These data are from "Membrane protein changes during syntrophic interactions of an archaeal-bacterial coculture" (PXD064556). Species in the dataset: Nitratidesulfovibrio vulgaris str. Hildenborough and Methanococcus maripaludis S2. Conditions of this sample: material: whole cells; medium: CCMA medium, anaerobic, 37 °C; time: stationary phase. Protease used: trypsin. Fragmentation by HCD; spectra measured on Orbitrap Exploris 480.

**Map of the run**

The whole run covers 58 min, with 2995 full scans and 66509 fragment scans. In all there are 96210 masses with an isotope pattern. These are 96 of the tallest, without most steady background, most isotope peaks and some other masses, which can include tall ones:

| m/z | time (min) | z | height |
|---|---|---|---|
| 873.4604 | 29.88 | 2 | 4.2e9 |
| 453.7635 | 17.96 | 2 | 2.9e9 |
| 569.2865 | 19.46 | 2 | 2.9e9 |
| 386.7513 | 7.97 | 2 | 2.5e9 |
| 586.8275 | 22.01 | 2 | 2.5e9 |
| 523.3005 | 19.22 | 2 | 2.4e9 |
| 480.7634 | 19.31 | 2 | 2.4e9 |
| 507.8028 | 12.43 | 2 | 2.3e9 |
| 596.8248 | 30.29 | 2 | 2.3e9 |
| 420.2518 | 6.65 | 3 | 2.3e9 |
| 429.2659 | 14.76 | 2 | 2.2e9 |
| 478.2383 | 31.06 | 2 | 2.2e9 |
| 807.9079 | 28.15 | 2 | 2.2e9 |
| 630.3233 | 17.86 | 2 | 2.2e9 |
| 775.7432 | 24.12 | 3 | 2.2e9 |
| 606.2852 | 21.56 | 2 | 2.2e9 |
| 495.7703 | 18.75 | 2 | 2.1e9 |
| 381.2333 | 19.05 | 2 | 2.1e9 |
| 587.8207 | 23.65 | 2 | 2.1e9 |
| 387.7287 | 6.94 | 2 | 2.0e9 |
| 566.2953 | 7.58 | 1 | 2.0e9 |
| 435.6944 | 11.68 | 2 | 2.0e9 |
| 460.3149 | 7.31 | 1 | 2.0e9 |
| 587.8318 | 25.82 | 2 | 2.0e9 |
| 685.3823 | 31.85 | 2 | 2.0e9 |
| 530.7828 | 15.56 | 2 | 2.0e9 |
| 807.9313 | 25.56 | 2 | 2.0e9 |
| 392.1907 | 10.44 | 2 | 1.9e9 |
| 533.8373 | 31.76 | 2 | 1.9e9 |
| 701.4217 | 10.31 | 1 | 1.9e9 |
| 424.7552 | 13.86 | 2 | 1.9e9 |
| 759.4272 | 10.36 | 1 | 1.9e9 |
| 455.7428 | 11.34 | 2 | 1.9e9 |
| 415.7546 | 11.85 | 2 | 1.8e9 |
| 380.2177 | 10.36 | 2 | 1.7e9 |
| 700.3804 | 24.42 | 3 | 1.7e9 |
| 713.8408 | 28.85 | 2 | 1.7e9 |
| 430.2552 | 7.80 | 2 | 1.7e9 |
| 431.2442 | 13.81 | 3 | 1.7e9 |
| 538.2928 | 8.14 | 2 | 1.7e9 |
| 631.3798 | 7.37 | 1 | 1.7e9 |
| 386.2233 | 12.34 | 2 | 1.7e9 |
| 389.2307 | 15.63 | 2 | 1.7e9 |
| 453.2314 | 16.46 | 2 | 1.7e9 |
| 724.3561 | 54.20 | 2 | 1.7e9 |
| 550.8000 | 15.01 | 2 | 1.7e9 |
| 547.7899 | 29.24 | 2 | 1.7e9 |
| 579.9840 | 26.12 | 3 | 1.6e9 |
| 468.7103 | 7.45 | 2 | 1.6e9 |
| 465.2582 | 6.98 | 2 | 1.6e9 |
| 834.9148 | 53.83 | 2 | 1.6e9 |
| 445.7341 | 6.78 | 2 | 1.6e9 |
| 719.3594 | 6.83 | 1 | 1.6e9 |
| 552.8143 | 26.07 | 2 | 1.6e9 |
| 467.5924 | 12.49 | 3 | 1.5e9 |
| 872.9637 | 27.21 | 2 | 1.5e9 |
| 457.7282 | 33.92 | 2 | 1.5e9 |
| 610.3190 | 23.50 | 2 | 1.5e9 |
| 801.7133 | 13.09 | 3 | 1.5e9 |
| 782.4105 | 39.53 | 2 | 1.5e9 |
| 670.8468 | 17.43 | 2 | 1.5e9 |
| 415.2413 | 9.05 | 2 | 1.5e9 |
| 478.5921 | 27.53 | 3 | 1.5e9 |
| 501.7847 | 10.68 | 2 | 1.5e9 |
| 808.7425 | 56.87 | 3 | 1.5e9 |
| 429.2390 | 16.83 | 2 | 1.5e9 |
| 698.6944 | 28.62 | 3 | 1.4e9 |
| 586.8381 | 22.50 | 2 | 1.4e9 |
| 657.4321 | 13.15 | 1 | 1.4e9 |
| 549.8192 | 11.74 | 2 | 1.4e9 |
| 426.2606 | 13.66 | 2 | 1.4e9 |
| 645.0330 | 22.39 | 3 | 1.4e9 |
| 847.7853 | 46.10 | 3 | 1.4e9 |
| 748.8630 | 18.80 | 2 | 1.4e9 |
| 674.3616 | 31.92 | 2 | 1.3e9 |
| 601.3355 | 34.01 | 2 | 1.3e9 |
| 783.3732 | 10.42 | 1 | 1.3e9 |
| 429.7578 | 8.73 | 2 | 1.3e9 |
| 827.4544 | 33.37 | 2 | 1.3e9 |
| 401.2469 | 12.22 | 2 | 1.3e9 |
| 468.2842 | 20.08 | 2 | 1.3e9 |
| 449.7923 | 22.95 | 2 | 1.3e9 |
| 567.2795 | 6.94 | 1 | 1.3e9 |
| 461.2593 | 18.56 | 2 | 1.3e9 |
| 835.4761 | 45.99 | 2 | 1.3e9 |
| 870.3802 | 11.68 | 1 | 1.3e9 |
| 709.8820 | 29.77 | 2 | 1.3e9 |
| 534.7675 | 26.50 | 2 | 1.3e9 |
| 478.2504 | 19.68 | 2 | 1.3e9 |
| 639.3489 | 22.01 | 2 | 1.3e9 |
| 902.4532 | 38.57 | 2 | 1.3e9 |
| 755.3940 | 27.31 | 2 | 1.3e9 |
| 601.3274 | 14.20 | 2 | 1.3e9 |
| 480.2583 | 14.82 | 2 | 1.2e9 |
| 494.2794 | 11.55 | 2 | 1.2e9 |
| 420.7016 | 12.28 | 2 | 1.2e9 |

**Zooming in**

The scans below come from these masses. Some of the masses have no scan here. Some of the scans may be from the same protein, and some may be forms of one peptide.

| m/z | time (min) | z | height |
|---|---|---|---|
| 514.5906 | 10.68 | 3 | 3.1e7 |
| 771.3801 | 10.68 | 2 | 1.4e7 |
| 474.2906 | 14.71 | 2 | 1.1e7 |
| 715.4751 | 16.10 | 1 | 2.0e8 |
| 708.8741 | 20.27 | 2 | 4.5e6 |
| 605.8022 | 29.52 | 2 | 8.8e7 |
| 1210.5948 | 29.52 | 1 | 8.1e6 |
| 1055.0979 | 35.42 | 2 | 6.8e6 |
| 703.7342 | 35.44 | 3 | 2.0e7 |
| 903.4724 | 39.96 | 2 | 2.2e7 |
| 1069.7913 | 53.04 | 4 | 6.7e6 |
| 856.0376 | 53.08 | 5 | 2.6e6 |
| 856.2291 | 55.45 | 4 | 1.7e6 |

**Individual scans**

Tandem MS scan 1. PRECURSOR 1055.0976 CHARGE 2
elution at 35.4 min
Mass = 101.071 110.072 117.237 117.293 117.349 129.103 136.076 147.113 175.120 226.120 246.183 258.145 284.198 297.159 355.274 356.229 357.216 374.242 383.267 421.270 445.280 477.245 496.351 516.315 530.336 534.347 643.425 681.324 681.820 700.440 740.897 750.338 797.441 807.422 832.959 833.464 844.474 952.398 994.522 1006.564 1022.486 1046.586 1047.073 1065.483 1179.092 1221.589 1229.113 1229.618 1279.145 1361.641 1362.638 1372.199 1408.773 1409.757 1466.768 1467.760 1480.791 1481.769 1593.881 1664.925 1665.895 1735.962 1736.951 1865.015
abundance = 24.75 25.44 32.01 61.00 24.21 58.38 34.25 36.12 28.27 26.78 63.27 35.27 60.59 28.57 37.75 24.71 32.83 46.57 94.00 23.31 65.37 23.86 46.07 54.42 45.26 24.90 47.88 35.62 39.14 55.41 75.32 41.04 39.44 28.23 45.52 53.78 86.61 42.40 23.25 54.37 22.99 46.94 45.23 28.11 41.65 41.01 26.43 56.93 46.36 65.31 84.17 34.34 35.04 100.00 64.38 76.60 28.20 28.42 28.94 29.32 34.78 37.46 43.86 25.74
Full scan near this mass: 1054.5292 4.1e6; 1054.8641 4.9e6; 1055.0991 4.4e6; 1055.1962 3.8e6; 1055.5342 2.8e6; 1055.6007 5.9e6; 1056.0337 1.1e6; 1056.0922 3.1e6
Sequence: LGLVIFPPRDDADALAAQVK
Confidence in the match: almost certain
Annotated peaks: 147.11 y1+, 246.18 y2+, 374.24 y3+, 445.28 y4+, 516.32 y5+, 700.44 y7+, 1466.77 y14+, 807.42 y15++, 284.20 b3+, 383.27 b4+, 496.35 b5+, 643.43 b6+, 1409.76 b13+, 1480.79 b14+, 740.90 b14++, 1593.88 b15+, 797.44 b15++, 1664.93 b16+, 832.96 b16++, 1735.96 b17+, 129.10 y1-H2O+, 356.23 y3-H2O+, 357.22 y3-NH3+, 355.27 a4+, 1046.59 precursor-NH3++, 101.07 immonium Q, 833.46 b16++ M+1, 1467.76 y14+ M+1, 1736.95 b17+ M+1
Likely co-fragmented peptide: SGLYWVTPTRDPLNVTPQALSDGTDNTSR/3 at m/z 1054.52, with 175.12 y1+, 258.15 b3+, 477.25 y4+, 750.34 y7+, 952.40 y9+, 1065.48 y10+, 1361.64 y13+

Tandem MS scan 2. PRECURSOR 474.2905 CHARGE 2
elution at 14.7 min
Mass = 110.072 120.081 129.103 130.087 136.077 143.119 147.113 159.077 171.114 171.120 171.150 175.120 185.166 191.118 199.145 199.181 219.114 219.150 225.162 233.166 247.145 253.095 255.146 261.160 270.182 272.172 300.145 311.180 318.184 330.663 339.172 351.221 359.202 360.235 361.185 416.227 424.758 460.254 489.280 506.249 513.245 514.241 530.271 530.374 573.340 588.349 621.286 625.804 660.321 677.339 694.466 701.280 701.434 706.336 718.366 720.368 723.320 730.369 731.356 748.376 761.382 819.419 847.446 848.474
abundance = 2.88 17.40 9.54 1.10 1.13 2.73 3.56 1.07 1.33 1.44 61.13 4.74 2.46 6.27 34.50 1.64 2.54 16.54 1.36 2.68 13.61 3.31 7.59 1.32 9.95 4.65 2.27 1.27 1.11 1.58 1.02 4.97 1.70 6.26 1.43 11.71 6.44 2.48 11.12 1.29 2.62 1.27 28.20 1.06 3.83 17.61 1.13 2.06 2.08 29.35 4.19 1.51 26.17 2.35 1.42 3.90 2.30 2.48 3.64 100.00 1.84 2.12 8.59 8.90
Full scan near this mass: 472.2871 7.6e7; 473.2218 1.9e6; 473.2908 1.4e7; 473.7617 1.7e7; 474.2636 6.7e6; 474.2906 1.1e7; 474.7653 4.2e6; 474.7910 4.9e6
Sequence: VFLVEGRK
Confidence in the match: almost certain
Annotated peaks: 147.11 y1+, 489.28 y4+, 701.43 y6+, 351.22 y6++, 424.76 y7++, 247.15 b2+, 129.10 y1-H2O+, 130.09 y1-NH3+, 219.15 a2+, 120.08 immonium F
Likely co-fragmented peptide: VVAFNGSPR/2 at m/z 473.76, with 175.12 y1+, 199.15 b2+, 270.18 b3+, 272.17 y2+, 416.23 y4+, 530.27 y5+, 677.34 y6+, 748.38 y7+, 847.45 y8+

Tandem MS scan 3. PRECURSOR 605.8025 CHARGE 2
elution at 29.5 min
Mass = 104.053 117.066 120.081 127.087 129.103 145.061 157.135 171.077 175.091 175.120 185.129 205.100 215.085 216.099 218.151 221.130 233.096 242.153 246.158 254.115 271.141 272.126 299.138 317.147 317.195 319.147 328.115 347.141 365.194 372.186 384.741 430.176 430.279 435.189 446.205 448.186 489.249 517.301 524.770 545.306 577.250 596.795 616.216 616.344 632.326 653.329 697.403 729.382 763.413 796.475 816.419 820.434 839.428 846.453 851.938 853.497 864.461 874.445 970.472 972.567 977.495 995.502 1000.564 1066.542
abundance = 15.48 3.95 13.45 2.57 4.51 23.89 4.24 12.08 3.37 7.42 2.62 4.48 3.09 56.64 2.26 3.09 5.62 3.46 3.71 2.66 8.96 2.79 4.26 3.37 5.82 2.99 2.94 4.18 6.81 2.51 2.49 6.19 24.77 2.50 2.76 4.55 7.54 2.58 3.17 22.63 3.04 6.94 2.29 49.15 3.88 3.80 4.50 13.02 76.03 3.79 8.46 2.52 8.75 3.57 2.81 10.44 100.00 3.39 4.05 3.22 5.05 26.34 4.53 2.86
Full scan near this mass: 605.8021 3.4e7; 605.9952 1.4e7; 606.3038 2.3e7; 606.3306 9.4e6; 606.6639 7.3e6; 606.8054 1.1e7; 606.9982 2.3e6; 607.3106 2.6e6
Sequence: SGAMTFADLAAR
Confidence in the match: almost certain
Annotated peaks: 175.12 y1+, 246.16 y2+, 317.20 y3+, 430.28 y4+, 545.31 y5+, 616.34 y6+, 763.41 y7+, 864.46 y8+, 995.50 y9+, 1066.54 y10+, 145.06 b2+, 216.10 b3+, 347.14 b4+, 448.19 b5+, 846.45 y8-H2O+, 977.50 y9-H2O+, 489.25 y9-H2O++, 524.77 y10-H2O++, 430.18 b5-H2O+, 577.25 b6-H2O+, 117.07 a2+, 319.15 a4+, 596.80 precursor-H2O++, 157.14 int. LA-CO, 185.13 int. LA, 205.10 int. MT-CO, 215.09 int. MT-H2O, 233.10 int. MT, 435.19 int. TFAD, 104.05 immonium M, 120.08 immonium F

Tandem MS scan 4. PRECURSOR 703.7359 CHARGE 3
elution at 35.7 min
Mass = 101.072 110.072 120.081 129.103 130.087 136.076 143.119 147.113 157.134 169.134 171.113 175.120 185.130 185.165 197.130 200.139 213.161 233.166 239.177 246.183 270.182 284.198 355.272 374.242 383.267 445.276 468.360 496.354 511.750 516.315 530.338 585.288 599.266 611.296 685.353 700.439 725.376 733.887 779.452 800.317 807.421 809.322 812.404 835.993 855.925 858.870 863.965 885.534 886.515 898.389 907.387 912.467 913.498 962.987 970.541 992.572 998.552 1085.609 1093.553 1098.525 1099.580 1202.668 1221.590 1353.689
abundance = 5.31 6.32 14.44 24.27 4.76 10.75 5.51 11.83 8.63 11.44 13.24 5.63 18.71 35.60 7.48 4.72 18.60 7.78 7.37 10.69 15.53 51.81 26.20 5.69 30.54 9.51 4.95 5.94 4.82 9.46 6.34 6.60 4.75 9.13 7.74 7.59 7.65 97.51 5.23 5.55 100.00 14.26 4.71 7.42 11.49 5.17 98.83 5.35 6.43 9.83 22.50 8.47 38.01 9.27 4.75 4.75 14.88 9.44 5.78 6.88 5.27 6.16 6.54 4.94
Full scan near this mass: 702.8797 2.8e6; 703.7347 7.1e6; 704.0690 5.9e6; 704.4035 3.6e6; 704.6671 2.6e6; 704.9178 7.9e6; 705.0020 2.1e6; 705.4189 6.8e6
Same neutral mass as scan 1, at another charge and at about the same time. Shared peaks include scan 1's b5+, y1+, y2+, y3+, y4+, y5+, y7+ and y15++.
Sequence: LGLVIFPPRDDADALAAQVK
Confidence in the match: almost certain
Annotated peaks: 147.11 y1+, 246.18 y2+, 374.24 y3+, 445.28 y4+, 516.32 y5+, 700.44 y7+, 685.35 y13++, 733.89 y14++, 807.42 y15++, 863.97 y16++, 913.50 y17++, 998.55 y19++, 171.11 b2+, 284.20 b3+, 383.27 b4+, 496.35 b5+, 129.10 y1-H2O+, 130.09 y1-NH3+, 725.38 y14-NH3++, 143.12 a2+, 355.27 a4+, 468.36 a5+, 157.13 int. AL-CO, 185.13 int. AL, 185.17 int. LV-CO, 213.16 int. LV, 270.18 int. GLV, 101.07 immonium Q, 120.08 immonium F

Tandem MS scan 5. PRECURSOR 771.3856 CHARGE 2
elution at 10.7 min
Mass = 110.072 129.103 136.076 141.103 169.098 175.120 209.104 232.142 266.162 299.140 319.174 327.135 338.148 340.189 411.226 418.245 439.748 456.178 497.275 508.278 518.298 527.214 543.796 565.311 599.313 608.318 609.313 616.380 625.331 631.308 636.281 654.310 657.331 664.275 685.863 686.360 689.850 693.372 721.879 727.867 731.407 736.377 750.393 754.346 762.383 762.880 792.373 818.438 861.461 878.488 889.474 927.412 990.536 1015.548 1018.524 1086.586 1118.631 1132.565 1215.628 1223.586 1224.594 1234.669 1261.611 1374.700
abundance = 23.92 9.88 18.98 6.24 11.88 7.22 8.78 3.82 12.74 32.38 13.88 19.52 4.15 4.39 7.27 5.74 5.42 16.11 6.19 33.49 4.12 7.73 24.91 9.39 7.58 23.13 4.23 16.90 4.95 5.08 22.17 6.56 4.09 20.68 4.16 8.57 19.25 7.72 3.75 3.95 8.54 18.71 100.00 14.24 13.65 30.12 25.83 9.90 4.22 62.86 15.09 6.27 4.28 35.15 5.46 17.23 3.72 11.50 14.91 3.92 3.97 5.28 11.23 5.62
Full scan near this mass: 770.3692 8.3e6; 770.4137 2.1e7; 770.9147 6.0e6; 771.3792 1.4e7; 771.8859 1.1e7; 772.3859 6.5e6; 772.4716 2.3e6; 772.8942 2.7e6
Sequence: YYEAHKGQFVSGR
Confidence in the match: almost certain
Annotated peaks: 175.12 y1+, 232.14 y2+, 319.17 y3+, 418.25 y4+, 565.31 y5+, 693.37 y6+, 750.39 y7+, 878.49 y8+, 439.75 y8++, 1015.55 y9+, 508.28 y9++, 1086.59 y10+, 543.80 y10++, 1215.63 y11+, 608.32 y11++, 689.85 y12++, 327.14 b2+, 456.18 b3+, 527.21 b4+, 664.28 b5+, 792.37 b6+, 1223.59 b10+, 861.46 y8-NH3+, 599.31 y11-H2O++, 299.14 a2+, 636.28 a5+, 762.38 precursor-H2O++, 209.10 int. AH, 266.16 int. HK, 338.15 int. EAH, 110.07 immonium H, 136.08 immonium Y, 1224.59 b10+ M+1

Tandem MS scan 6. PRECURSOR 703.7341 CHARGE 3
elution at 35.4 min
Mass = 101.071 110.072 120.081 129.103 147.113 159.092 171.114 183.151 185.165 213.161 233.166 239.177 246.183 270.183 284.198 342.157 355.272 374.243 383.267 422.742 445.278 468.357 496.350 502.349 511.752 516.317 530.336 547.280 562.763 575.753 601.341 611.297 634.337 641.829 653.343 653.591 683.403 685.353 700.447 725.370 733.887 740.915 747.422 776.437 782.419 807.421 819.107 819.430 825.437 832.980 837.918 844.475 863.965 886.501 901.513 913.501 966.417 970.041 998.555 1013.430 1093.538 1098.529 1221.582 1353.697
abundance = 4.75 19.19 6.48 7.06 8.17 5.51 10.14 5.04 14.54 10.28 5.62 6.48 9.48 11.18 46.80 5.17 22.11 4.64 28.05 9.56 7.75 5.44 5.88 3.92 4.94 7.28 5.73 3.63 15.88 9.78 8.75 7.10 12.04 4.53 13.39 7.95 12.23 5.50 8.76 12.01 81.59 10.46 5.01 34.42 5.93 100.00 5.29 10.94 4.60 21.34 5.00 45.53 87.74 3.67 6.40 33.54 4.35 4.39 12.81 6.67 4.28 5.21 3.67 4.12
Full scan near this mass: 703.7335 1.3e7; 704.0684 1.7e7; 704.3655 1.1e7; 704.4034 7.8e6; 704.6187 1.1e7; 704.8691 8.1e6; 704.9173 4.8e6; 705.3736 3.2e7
The same neutral mass as scan 1, in a different charge state and at about the same time. The peaks in common include scan 1's b4+, b5+, y1+, y2+, y3+, y4+, y5+ and y15++.
Sequence: LGLVIFPPRDDADALAAQVK
Confidence in the match: almost certain
Annotated peaks: 147.11 y1+, 246.18 y2+, 374.24 y3+, 445.28 y4+, 516.32 y5+, 886.50 y9+, 733.89 y14++, 807.42 y15++, 863.97 y16++, 913.50 y17++, 970.04 y18++, 998.56 y19++, 171.11 b2+, 284.20 b3+, 383.27 b4+, 496.35 b5+, 129.10 y1-H2O+, 725.37 y14-NH3++, 355.27 a4+, 468.36 a5+, 185.17 int. LV-CO, 213.16 int. LV, 270.18 int. GLV, 101.07 immonium Q, 120.08 immonium F

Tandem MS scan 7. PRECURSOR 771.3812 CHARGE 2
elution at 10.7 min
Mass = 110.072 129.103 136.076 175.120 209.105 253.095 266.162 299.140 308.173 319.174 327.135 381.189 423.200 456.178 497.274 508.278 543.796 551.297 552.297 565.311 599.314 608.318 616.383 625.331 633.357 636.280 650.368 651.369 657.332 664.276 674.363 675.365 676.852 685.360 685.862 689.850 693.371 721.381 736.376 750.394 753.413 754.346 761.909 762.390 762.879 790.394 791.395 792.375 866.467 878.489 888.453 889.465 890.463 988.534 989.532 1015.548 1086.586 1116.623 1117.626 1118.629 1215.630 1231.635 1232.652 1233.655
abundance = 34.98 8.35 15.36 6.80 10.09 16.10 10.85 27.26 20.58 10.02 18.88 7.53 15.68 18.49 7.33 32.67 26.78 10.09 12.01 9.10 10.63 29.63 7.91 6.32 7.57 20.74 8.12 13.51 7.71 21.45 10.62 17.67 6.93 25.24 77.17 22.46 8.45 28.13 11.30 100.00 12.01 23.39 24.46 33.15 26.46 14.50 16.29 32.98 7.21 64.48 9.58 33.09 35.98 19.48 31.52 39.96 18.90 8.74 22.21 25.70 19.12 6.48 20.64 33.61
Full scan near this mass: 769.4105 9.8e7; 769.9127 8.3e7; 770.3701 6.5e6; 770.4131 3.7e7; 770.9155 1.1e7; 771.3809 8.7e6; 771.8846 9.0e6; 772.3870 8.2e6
Same precursor as scan 5 and at about the same time. The peaks in common include that scan's y8+, y9+, y9++, y10+, y10++, y11+, y11++ and y12++.
Sequence: YYEAHKGQFVSGR
Confidence in the match: almost certain
Annotated peaks: 175.12 y1+, 319.17 y3+, 565.31 y5+, 693.37 y6+, 750.39 y7+, 878.49 y8+, 1015.55 y9+, 508.28 y9++, 1086.59 y10+, 543.80 y10++, 1215.63 y11+, 608.32 y11++, 689.85 y12++, 327.14 b2+, 456.18 b3+, 664.28 b5+, 792.38 b6+, 675.37 y6-H2O+, 599.31 y11-H2O++, 299.14 a2+, 636.28 a5+, 209.11 int. AH, 266.16 int. HK, 110.07 immonium H, 136.08 immonium Y

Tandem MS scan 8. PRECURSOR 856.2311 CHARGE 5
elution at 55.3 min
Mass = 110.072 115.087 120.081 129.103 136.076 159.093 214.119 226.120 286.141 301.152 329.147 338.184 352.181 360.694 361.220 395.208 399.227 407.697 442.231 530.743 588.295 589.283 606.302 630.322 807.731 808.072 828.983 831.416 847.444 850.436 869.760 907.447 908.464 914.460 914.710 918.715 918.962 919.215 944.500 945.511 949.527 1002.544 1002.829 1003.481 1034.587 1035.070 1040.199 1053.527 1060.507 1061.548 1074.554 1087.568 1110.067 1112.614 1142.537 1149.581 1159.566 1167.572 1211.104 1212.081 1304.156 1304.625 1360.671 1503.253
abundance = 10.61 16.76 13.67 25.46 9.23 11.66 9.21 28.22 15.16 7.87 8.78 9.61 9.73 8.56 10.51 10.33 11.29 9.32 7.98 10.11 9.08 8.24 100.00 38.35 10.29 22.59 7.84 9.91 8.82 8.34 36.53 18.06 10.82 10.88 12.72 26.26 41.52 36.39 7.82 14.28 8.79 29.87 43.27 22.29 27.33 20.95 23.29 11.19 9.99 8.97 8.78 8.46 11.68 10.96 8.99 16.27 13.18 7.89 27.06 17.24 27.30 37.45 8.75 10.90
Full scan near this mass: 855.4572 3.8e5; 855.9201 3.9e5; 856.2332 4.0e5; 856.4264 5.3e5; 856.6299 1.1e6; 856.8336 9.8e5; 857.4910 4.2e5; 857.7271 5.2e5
Sequence: HSIGPNPQN(+0.98)GGVIGDLLWSDLSMEWRDTLSELKPGDVSR
Confidence in the match: highly likely
Annotated peaks: 361.22 y3+, 630.32 y6+, 1087.57 y10+, 944.50 y16++, 1053.53 y18++, 1110.07 y19++, 1167.57 y20++, 1211.10 y21++, 807.73 y21+++, 869.76 y22+++, 1360.67 y23++, 907.45 y23+++, 1503.25 y26++, 1040.20 y27+++, 1149.58 y31+++, 338.18 b3+, 395.21 b4+, 606.30 b6+, 352.18 b7++, 831.42 b8+, 530.74 b11++, 1159.57 b12+, 588.30 b6-H2O+, 589.28 b6-NH3+, 407.70 b8-NH3++, 1142.54 b12-NH3+, 214.12 int. GGV, 226.12 int. PQ, 286.14 int. IGD, 329.15 int. N(+0.98)GGV, 399.23 int. IGDL, 110.07 immonium H, 159.09 immonium W, 808.07 y21+++ M+1

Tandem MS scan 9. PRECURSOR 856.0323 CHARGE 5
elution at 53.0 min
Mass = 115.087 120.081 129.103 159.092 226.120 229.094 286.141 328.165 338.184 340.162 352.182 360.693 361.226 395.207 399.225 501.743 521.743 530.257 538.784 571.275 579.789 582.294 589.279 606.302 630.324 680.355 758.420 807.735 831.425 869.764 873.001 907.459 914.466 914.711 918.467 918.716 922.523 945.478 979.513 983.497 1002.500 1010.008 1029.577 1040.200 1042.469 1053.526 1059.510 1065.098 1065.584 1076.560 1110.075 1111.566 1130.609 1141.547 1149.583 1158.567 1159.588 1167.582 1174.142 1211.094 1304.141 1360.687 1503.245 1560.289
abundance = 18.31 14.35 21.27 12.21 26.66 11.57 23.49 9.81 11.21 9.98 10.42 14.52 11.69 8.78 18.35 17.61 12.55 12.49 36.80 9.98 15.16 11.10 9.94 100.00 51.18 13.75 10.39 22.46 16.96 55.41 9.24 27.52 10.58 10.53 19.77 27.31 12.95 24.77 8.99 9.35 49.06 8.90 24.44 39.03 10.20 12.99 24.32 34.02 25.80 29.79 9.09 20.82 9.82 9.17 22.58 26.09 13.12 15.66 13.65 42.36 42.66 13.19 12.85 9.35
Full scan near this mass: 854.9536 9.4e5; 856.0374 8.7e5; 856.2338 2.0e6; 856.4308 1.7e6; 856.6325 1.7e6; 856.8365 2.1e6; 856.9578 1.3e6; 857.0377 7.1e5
Against scan 8, this peptide measures about 0.99 Da lighter. The peaks in common include scan 8's y20++, y21++, y21+++, y22+++, y23++, y23+++, y26++ and y27+++. Shifted by that mass, divided by the ion's charge: that scan's b11++ to 530.26, b12+ to 1158.57.
Sequence: HSIGPNPQNGGVIGDLLWSDLSMEWRDTLSELKPGDVSR
Confidence in the match: almost certain
Annotated peaks: 361.23 y3+, 630.32 y6+, 758.42 y7+, 1010.01 y17++, 1053.53 y18++, 1110.08 y19++, 1167.58 y20++, 1211.09 y21++, 807.74 y21+++, 1304.14 y22++, 869.76 y22+++, 1360.69 y23++, 907.46 y23+++, 983.50 y25+++, 1503.25 y26++, 1002.50 y26+++, 1040.20 y27+++, 338.18 b3+, 395.21 b4+, 606.30 b6+, 352.18 b7++, 831.43 b8+, 501.74 b10++, 1059.51 b11+, 530.26 b11++, 1158.57 b12+, 579.79 b12++, 589.28 b6-NH3+, 1042.47 b11-NH3+, 521.74 b11-NH3++, 1141.55 b12-NH3+, 571.28 b12-NH3++, 226.12 int. PQ, 229.09 int. NGG, 286.14 int. IGD, 328.17 int. NGGV, 340.16 int. NPQ, 399.23 int. IGDL, 159.09 immonium W

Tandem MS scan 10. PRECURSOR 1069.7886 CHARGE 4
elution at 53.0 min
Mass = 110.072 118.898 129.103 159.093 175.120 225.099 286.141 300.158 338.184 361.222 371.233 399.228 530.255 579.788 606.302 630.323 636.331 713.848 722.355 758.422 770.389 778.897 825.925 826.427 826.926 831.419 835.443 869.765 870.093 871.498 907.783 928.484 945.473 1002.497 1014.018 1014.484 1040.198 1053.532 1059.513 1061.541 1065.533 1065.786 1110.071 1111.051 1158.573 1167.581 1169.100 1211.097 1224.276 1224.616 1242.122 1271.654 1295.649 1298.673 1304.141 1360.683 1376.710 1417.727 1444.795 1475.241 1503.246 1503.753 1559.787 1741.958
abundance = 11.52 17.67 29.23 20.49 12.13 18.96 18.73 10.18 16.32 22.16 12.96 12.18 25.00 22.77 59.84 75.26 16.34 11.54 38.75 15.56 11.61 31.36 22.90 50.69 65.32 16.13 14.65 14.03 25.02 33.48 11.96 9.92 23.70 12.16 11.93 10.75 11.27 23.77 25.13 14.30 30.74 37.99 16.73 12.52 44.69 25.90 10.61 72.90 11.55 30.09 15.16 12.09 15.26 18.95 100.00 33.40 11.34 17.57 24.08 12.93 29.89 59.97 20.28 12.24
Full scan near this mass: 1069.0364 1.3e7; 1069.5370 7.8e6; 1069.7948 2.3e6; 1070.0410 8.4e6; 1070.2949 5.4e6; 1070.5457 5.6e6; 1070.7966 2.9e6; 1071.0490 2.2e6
The same neutral mass as scan 9, in a different charge state and at about the same time. Shared peaks include that scan's y20++, y21++, y22++, y22+++, y23++, y26++, y26+++ and y27+++.
Sequence: HSIGPNPQNGGVIGDLLWSDLSMEWRDTLSELKPGDVSR
Confidence in the match: almost certain
Annotated peaks: 175.12 y1+, 361.22 y3+, 630.32 y6+, 758.42 y7+, 871.50 y8+, 1053.53 y18++, 1110.07 y19++, 1167.58 y20++, 1211.10 y21++, 1304.14 y22++, 869.77 y22+++, 1360.68 y23++, 1503.25 y26++, 1002.50 y26+++, 1559.79 y27++, 1040.20 y27+++, 1224.28 y33+++, 225.10 b2+, 338.18 b3+, 606.30 b6+, 831.42 b8+, 945.47 b9+, 1059.51 b11+, 530.26 b11++, 1158.57 b12+, 579.79 b12++, 1271.65 b13+, 636.33 b13++, 722.36 b15++, 778.90 b16++, 835.44 b17++, 928.48 b18++, 713.85 b15-NH3++, 770.39 b16-NH3++, 826.43 b17-H2O++, 826.93 b17-NH3++, 1065.53 precursor-NH3++++, 286.14 int. IGD, 371.23 int. ELK, 399.23 int. IGDL, 110.07 immonium H, 159.09 immonium W, 870.09 y22+++ M+1, 1065.79 precursor-NH3++++ M+1, 1224.62 y33+++ M+1, 1503.75 y26++ M+1

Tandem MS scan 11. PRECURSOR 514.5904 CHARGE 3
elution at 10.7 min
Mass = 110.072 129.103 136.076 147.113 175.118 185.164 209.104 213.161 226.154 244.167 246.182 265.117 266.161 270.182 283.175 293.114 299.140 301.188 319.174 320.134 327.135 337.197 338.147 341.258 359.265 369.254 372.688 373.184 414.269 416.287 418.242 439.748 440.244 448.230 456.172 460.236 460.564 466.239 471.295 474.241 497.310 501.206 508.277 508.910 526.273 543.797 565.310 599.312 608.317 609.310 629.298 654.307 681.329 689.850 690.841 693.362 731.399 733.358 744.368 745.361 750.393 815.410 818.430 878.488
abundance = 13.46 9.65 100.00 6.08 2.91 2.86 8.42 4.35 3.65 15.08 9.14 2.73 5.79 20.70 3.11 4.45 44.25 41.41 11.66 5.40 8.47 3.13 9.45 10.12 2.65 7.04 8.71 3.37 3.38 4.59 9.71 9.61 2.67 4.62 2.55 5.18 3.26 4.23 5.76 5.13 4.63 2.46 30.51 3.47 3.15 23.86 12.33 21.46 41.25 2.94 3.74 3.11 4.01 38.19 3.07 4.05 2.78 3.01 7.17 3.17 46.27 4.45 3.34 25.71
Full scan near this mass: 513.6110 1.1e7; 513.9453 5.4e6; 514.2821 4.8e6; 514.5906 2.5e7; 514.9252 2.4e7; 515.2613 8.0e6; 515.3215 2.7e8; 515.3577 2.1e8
Same neutral mass as scan 7, in a different charge state and at about the same time. Recurring here: that scan's y3+, y5+, y7+, y8+, y9++, y10++, y11++ and y12++.
Sequence: YYEAHKGQFVSGR
Confidence in the match: almost certain
Annotated peaks: 175.12 y1+, 319.17 y3+, 418.24 y4+, 565.31 y5+, 750.39 y7+, 878.49 y8+, 439.75 y8++, 508.28 y9++, 543.80 y10++, 608.32 y11++, 689.85 y12++, 460.24 y12+++, 327.14 b2+, 733.36 y7-NH3+, 599.31 y11-H2O++, 681.33 y12-NH3++, 299.14 a2+, 508.91 precursor-NH3+++, 209.10 int. AH, 265.12 int. YE-CO, 266.16 int. HK, 293.11 int. YE, 320.13 int. EAH-H2O, 337.20 int. AHK, 338.15 int. EAH, 466.24 int. EAHK, 110.07 immonium H, 136.08 immonium Y

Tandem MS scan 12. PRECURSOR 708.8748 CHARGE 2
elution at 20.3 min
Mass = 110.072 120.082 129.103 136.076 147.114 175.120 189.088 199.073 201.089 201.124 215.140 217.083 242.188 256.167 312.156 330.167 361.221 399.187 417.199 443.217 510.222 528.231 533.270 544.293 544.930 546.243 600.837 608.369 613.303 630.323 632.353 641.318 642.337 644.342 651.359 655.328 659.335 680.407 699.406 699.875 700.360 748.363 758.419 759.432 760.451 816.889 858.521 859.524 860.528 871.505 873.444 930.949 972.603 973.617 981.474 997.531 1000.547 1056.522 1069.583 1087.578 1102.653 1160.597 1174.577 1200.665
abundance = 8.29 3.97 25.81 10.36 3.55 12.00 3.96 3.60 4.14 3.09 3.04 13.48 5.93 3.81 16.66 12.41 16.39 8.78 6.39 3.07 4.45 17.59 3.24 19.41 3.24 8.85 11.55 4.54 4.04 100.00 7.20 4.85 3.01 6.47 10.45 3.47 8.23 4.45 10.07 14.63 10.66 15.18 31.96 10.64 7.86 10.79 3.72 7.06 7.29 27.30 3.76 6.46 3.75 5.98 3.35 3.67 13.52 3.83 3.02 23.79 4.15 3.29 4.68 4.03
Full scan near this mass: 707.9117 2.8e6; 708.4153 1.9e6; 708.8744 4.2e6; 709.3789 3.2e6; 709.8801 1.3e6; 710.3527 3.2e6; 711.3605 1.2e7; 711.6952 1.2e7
Compared with scan 9, this peptide measures about 2859.39 Da lighter. Shared peaks include that scan's y3+, y6+ and y7+.
Sequence: DTLSELKPGDVSR
Confidence in the match: almost certain
Annotated peaks: 175.12 y1+, 361.22 y3+, 533.27 y5+, 630.32 y6+, 758.42 y7+, 871.51 y8+, 1000.55 y9+, 1087.58 y10+, 544.29 y10++, 1200.67 y11+, 600.84 y11++, 651.36 y12++, 217.08 b2+, 330.17 b3+, 417.20 b4+, 546.24 b5+, 1056.52 b10+, 199.07 b2-H2O+, 312.16 b3-H2O+, 399.19 b4-H2O+, 528.23 b5-H2O+, 641.32 b6-H2O+, 189.09 a2+, 700.36 precursor-NH3++, 201.12 int. LS, 215.14 int. TL, 242.19 int. LK

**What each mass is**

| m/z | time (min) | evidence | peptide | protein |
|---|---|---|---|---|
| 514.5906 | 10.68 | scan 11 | YYEAHKGQFVSGR | Peptidyl-prolyl cis-trans isomerase domain protein (Q72AT9) |
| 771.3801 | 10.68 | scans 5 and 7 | YYEAHKGQFVSGR | Peptidyl-prolyl cis-trans isomerase domain protein (Q72AT9) |
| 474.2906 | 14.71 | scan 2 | VFLVEGRK | Peptidyl-prolyl cis-trans isomerase domain protein (Q72AT9) |
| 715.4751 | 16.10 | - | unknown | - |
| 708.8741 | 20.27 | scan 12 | DTLSELKPGDVSR | Peptidyl-prolyl cis-trans isomerase domain protein (Q72AT9) |
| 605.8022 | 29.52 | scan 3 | SGAMTFADLAAR | Peptidyl-prolyl cis-trans isomerase domain protein (Q72AT9) |
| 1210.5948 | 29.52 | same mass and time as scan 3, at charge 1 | SGAMTFADLAAR | Peptidyl-prolyl cis-trans isomerase domain protein (Q72AT9) |
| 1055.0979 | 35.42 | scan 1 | LGLVIFPPRDDADALAAQVK | Peptidyl-prolyl cis-trans isomerase domain protein (Q72AT9) |
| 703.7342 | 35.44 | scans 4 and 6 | LGLVIFPPRDDADALAAQVK | Peptidyl-prolyl cis-trans isomerase domain protein (Q72AT9) |
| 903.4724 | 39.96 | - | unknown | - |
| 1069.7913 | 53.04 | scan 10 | HSIGPNPQNGGVIGDLLWSDLSMEWRDTLSELKPGDVSR | Peptidyl-prolyl cis-trans isomerase domain protein (Q72AT9) |
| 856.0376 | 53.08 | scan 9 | HSIGPNPQNGGVIGDLLWSDLSMEWRDTLSELKPGDVSR | Peptidyl-prolyl cis-trans isomerase domain protein (Q72AT9) |
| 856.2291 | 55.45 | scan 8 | HSIGPNPQN(+0.98)GGVIGDLLWSDLSMEWRDTLSELKPGDVSR | Peptidyl-prolyl cis-trans isomerase domain protein (Q72AT9) |

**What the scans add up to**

- Scans 1, 2, 3, 4, 5, 6, 7, 8, 9, 10, 11 and 12: 6 peptides of Peptidyl-prolyl cis-trans isomerase domain protein (DVU_1901, Q72AT9, Nitratidesulfovibrio vulgaris). These scans cover residues 201-213 and 217-295 of its 348 residues.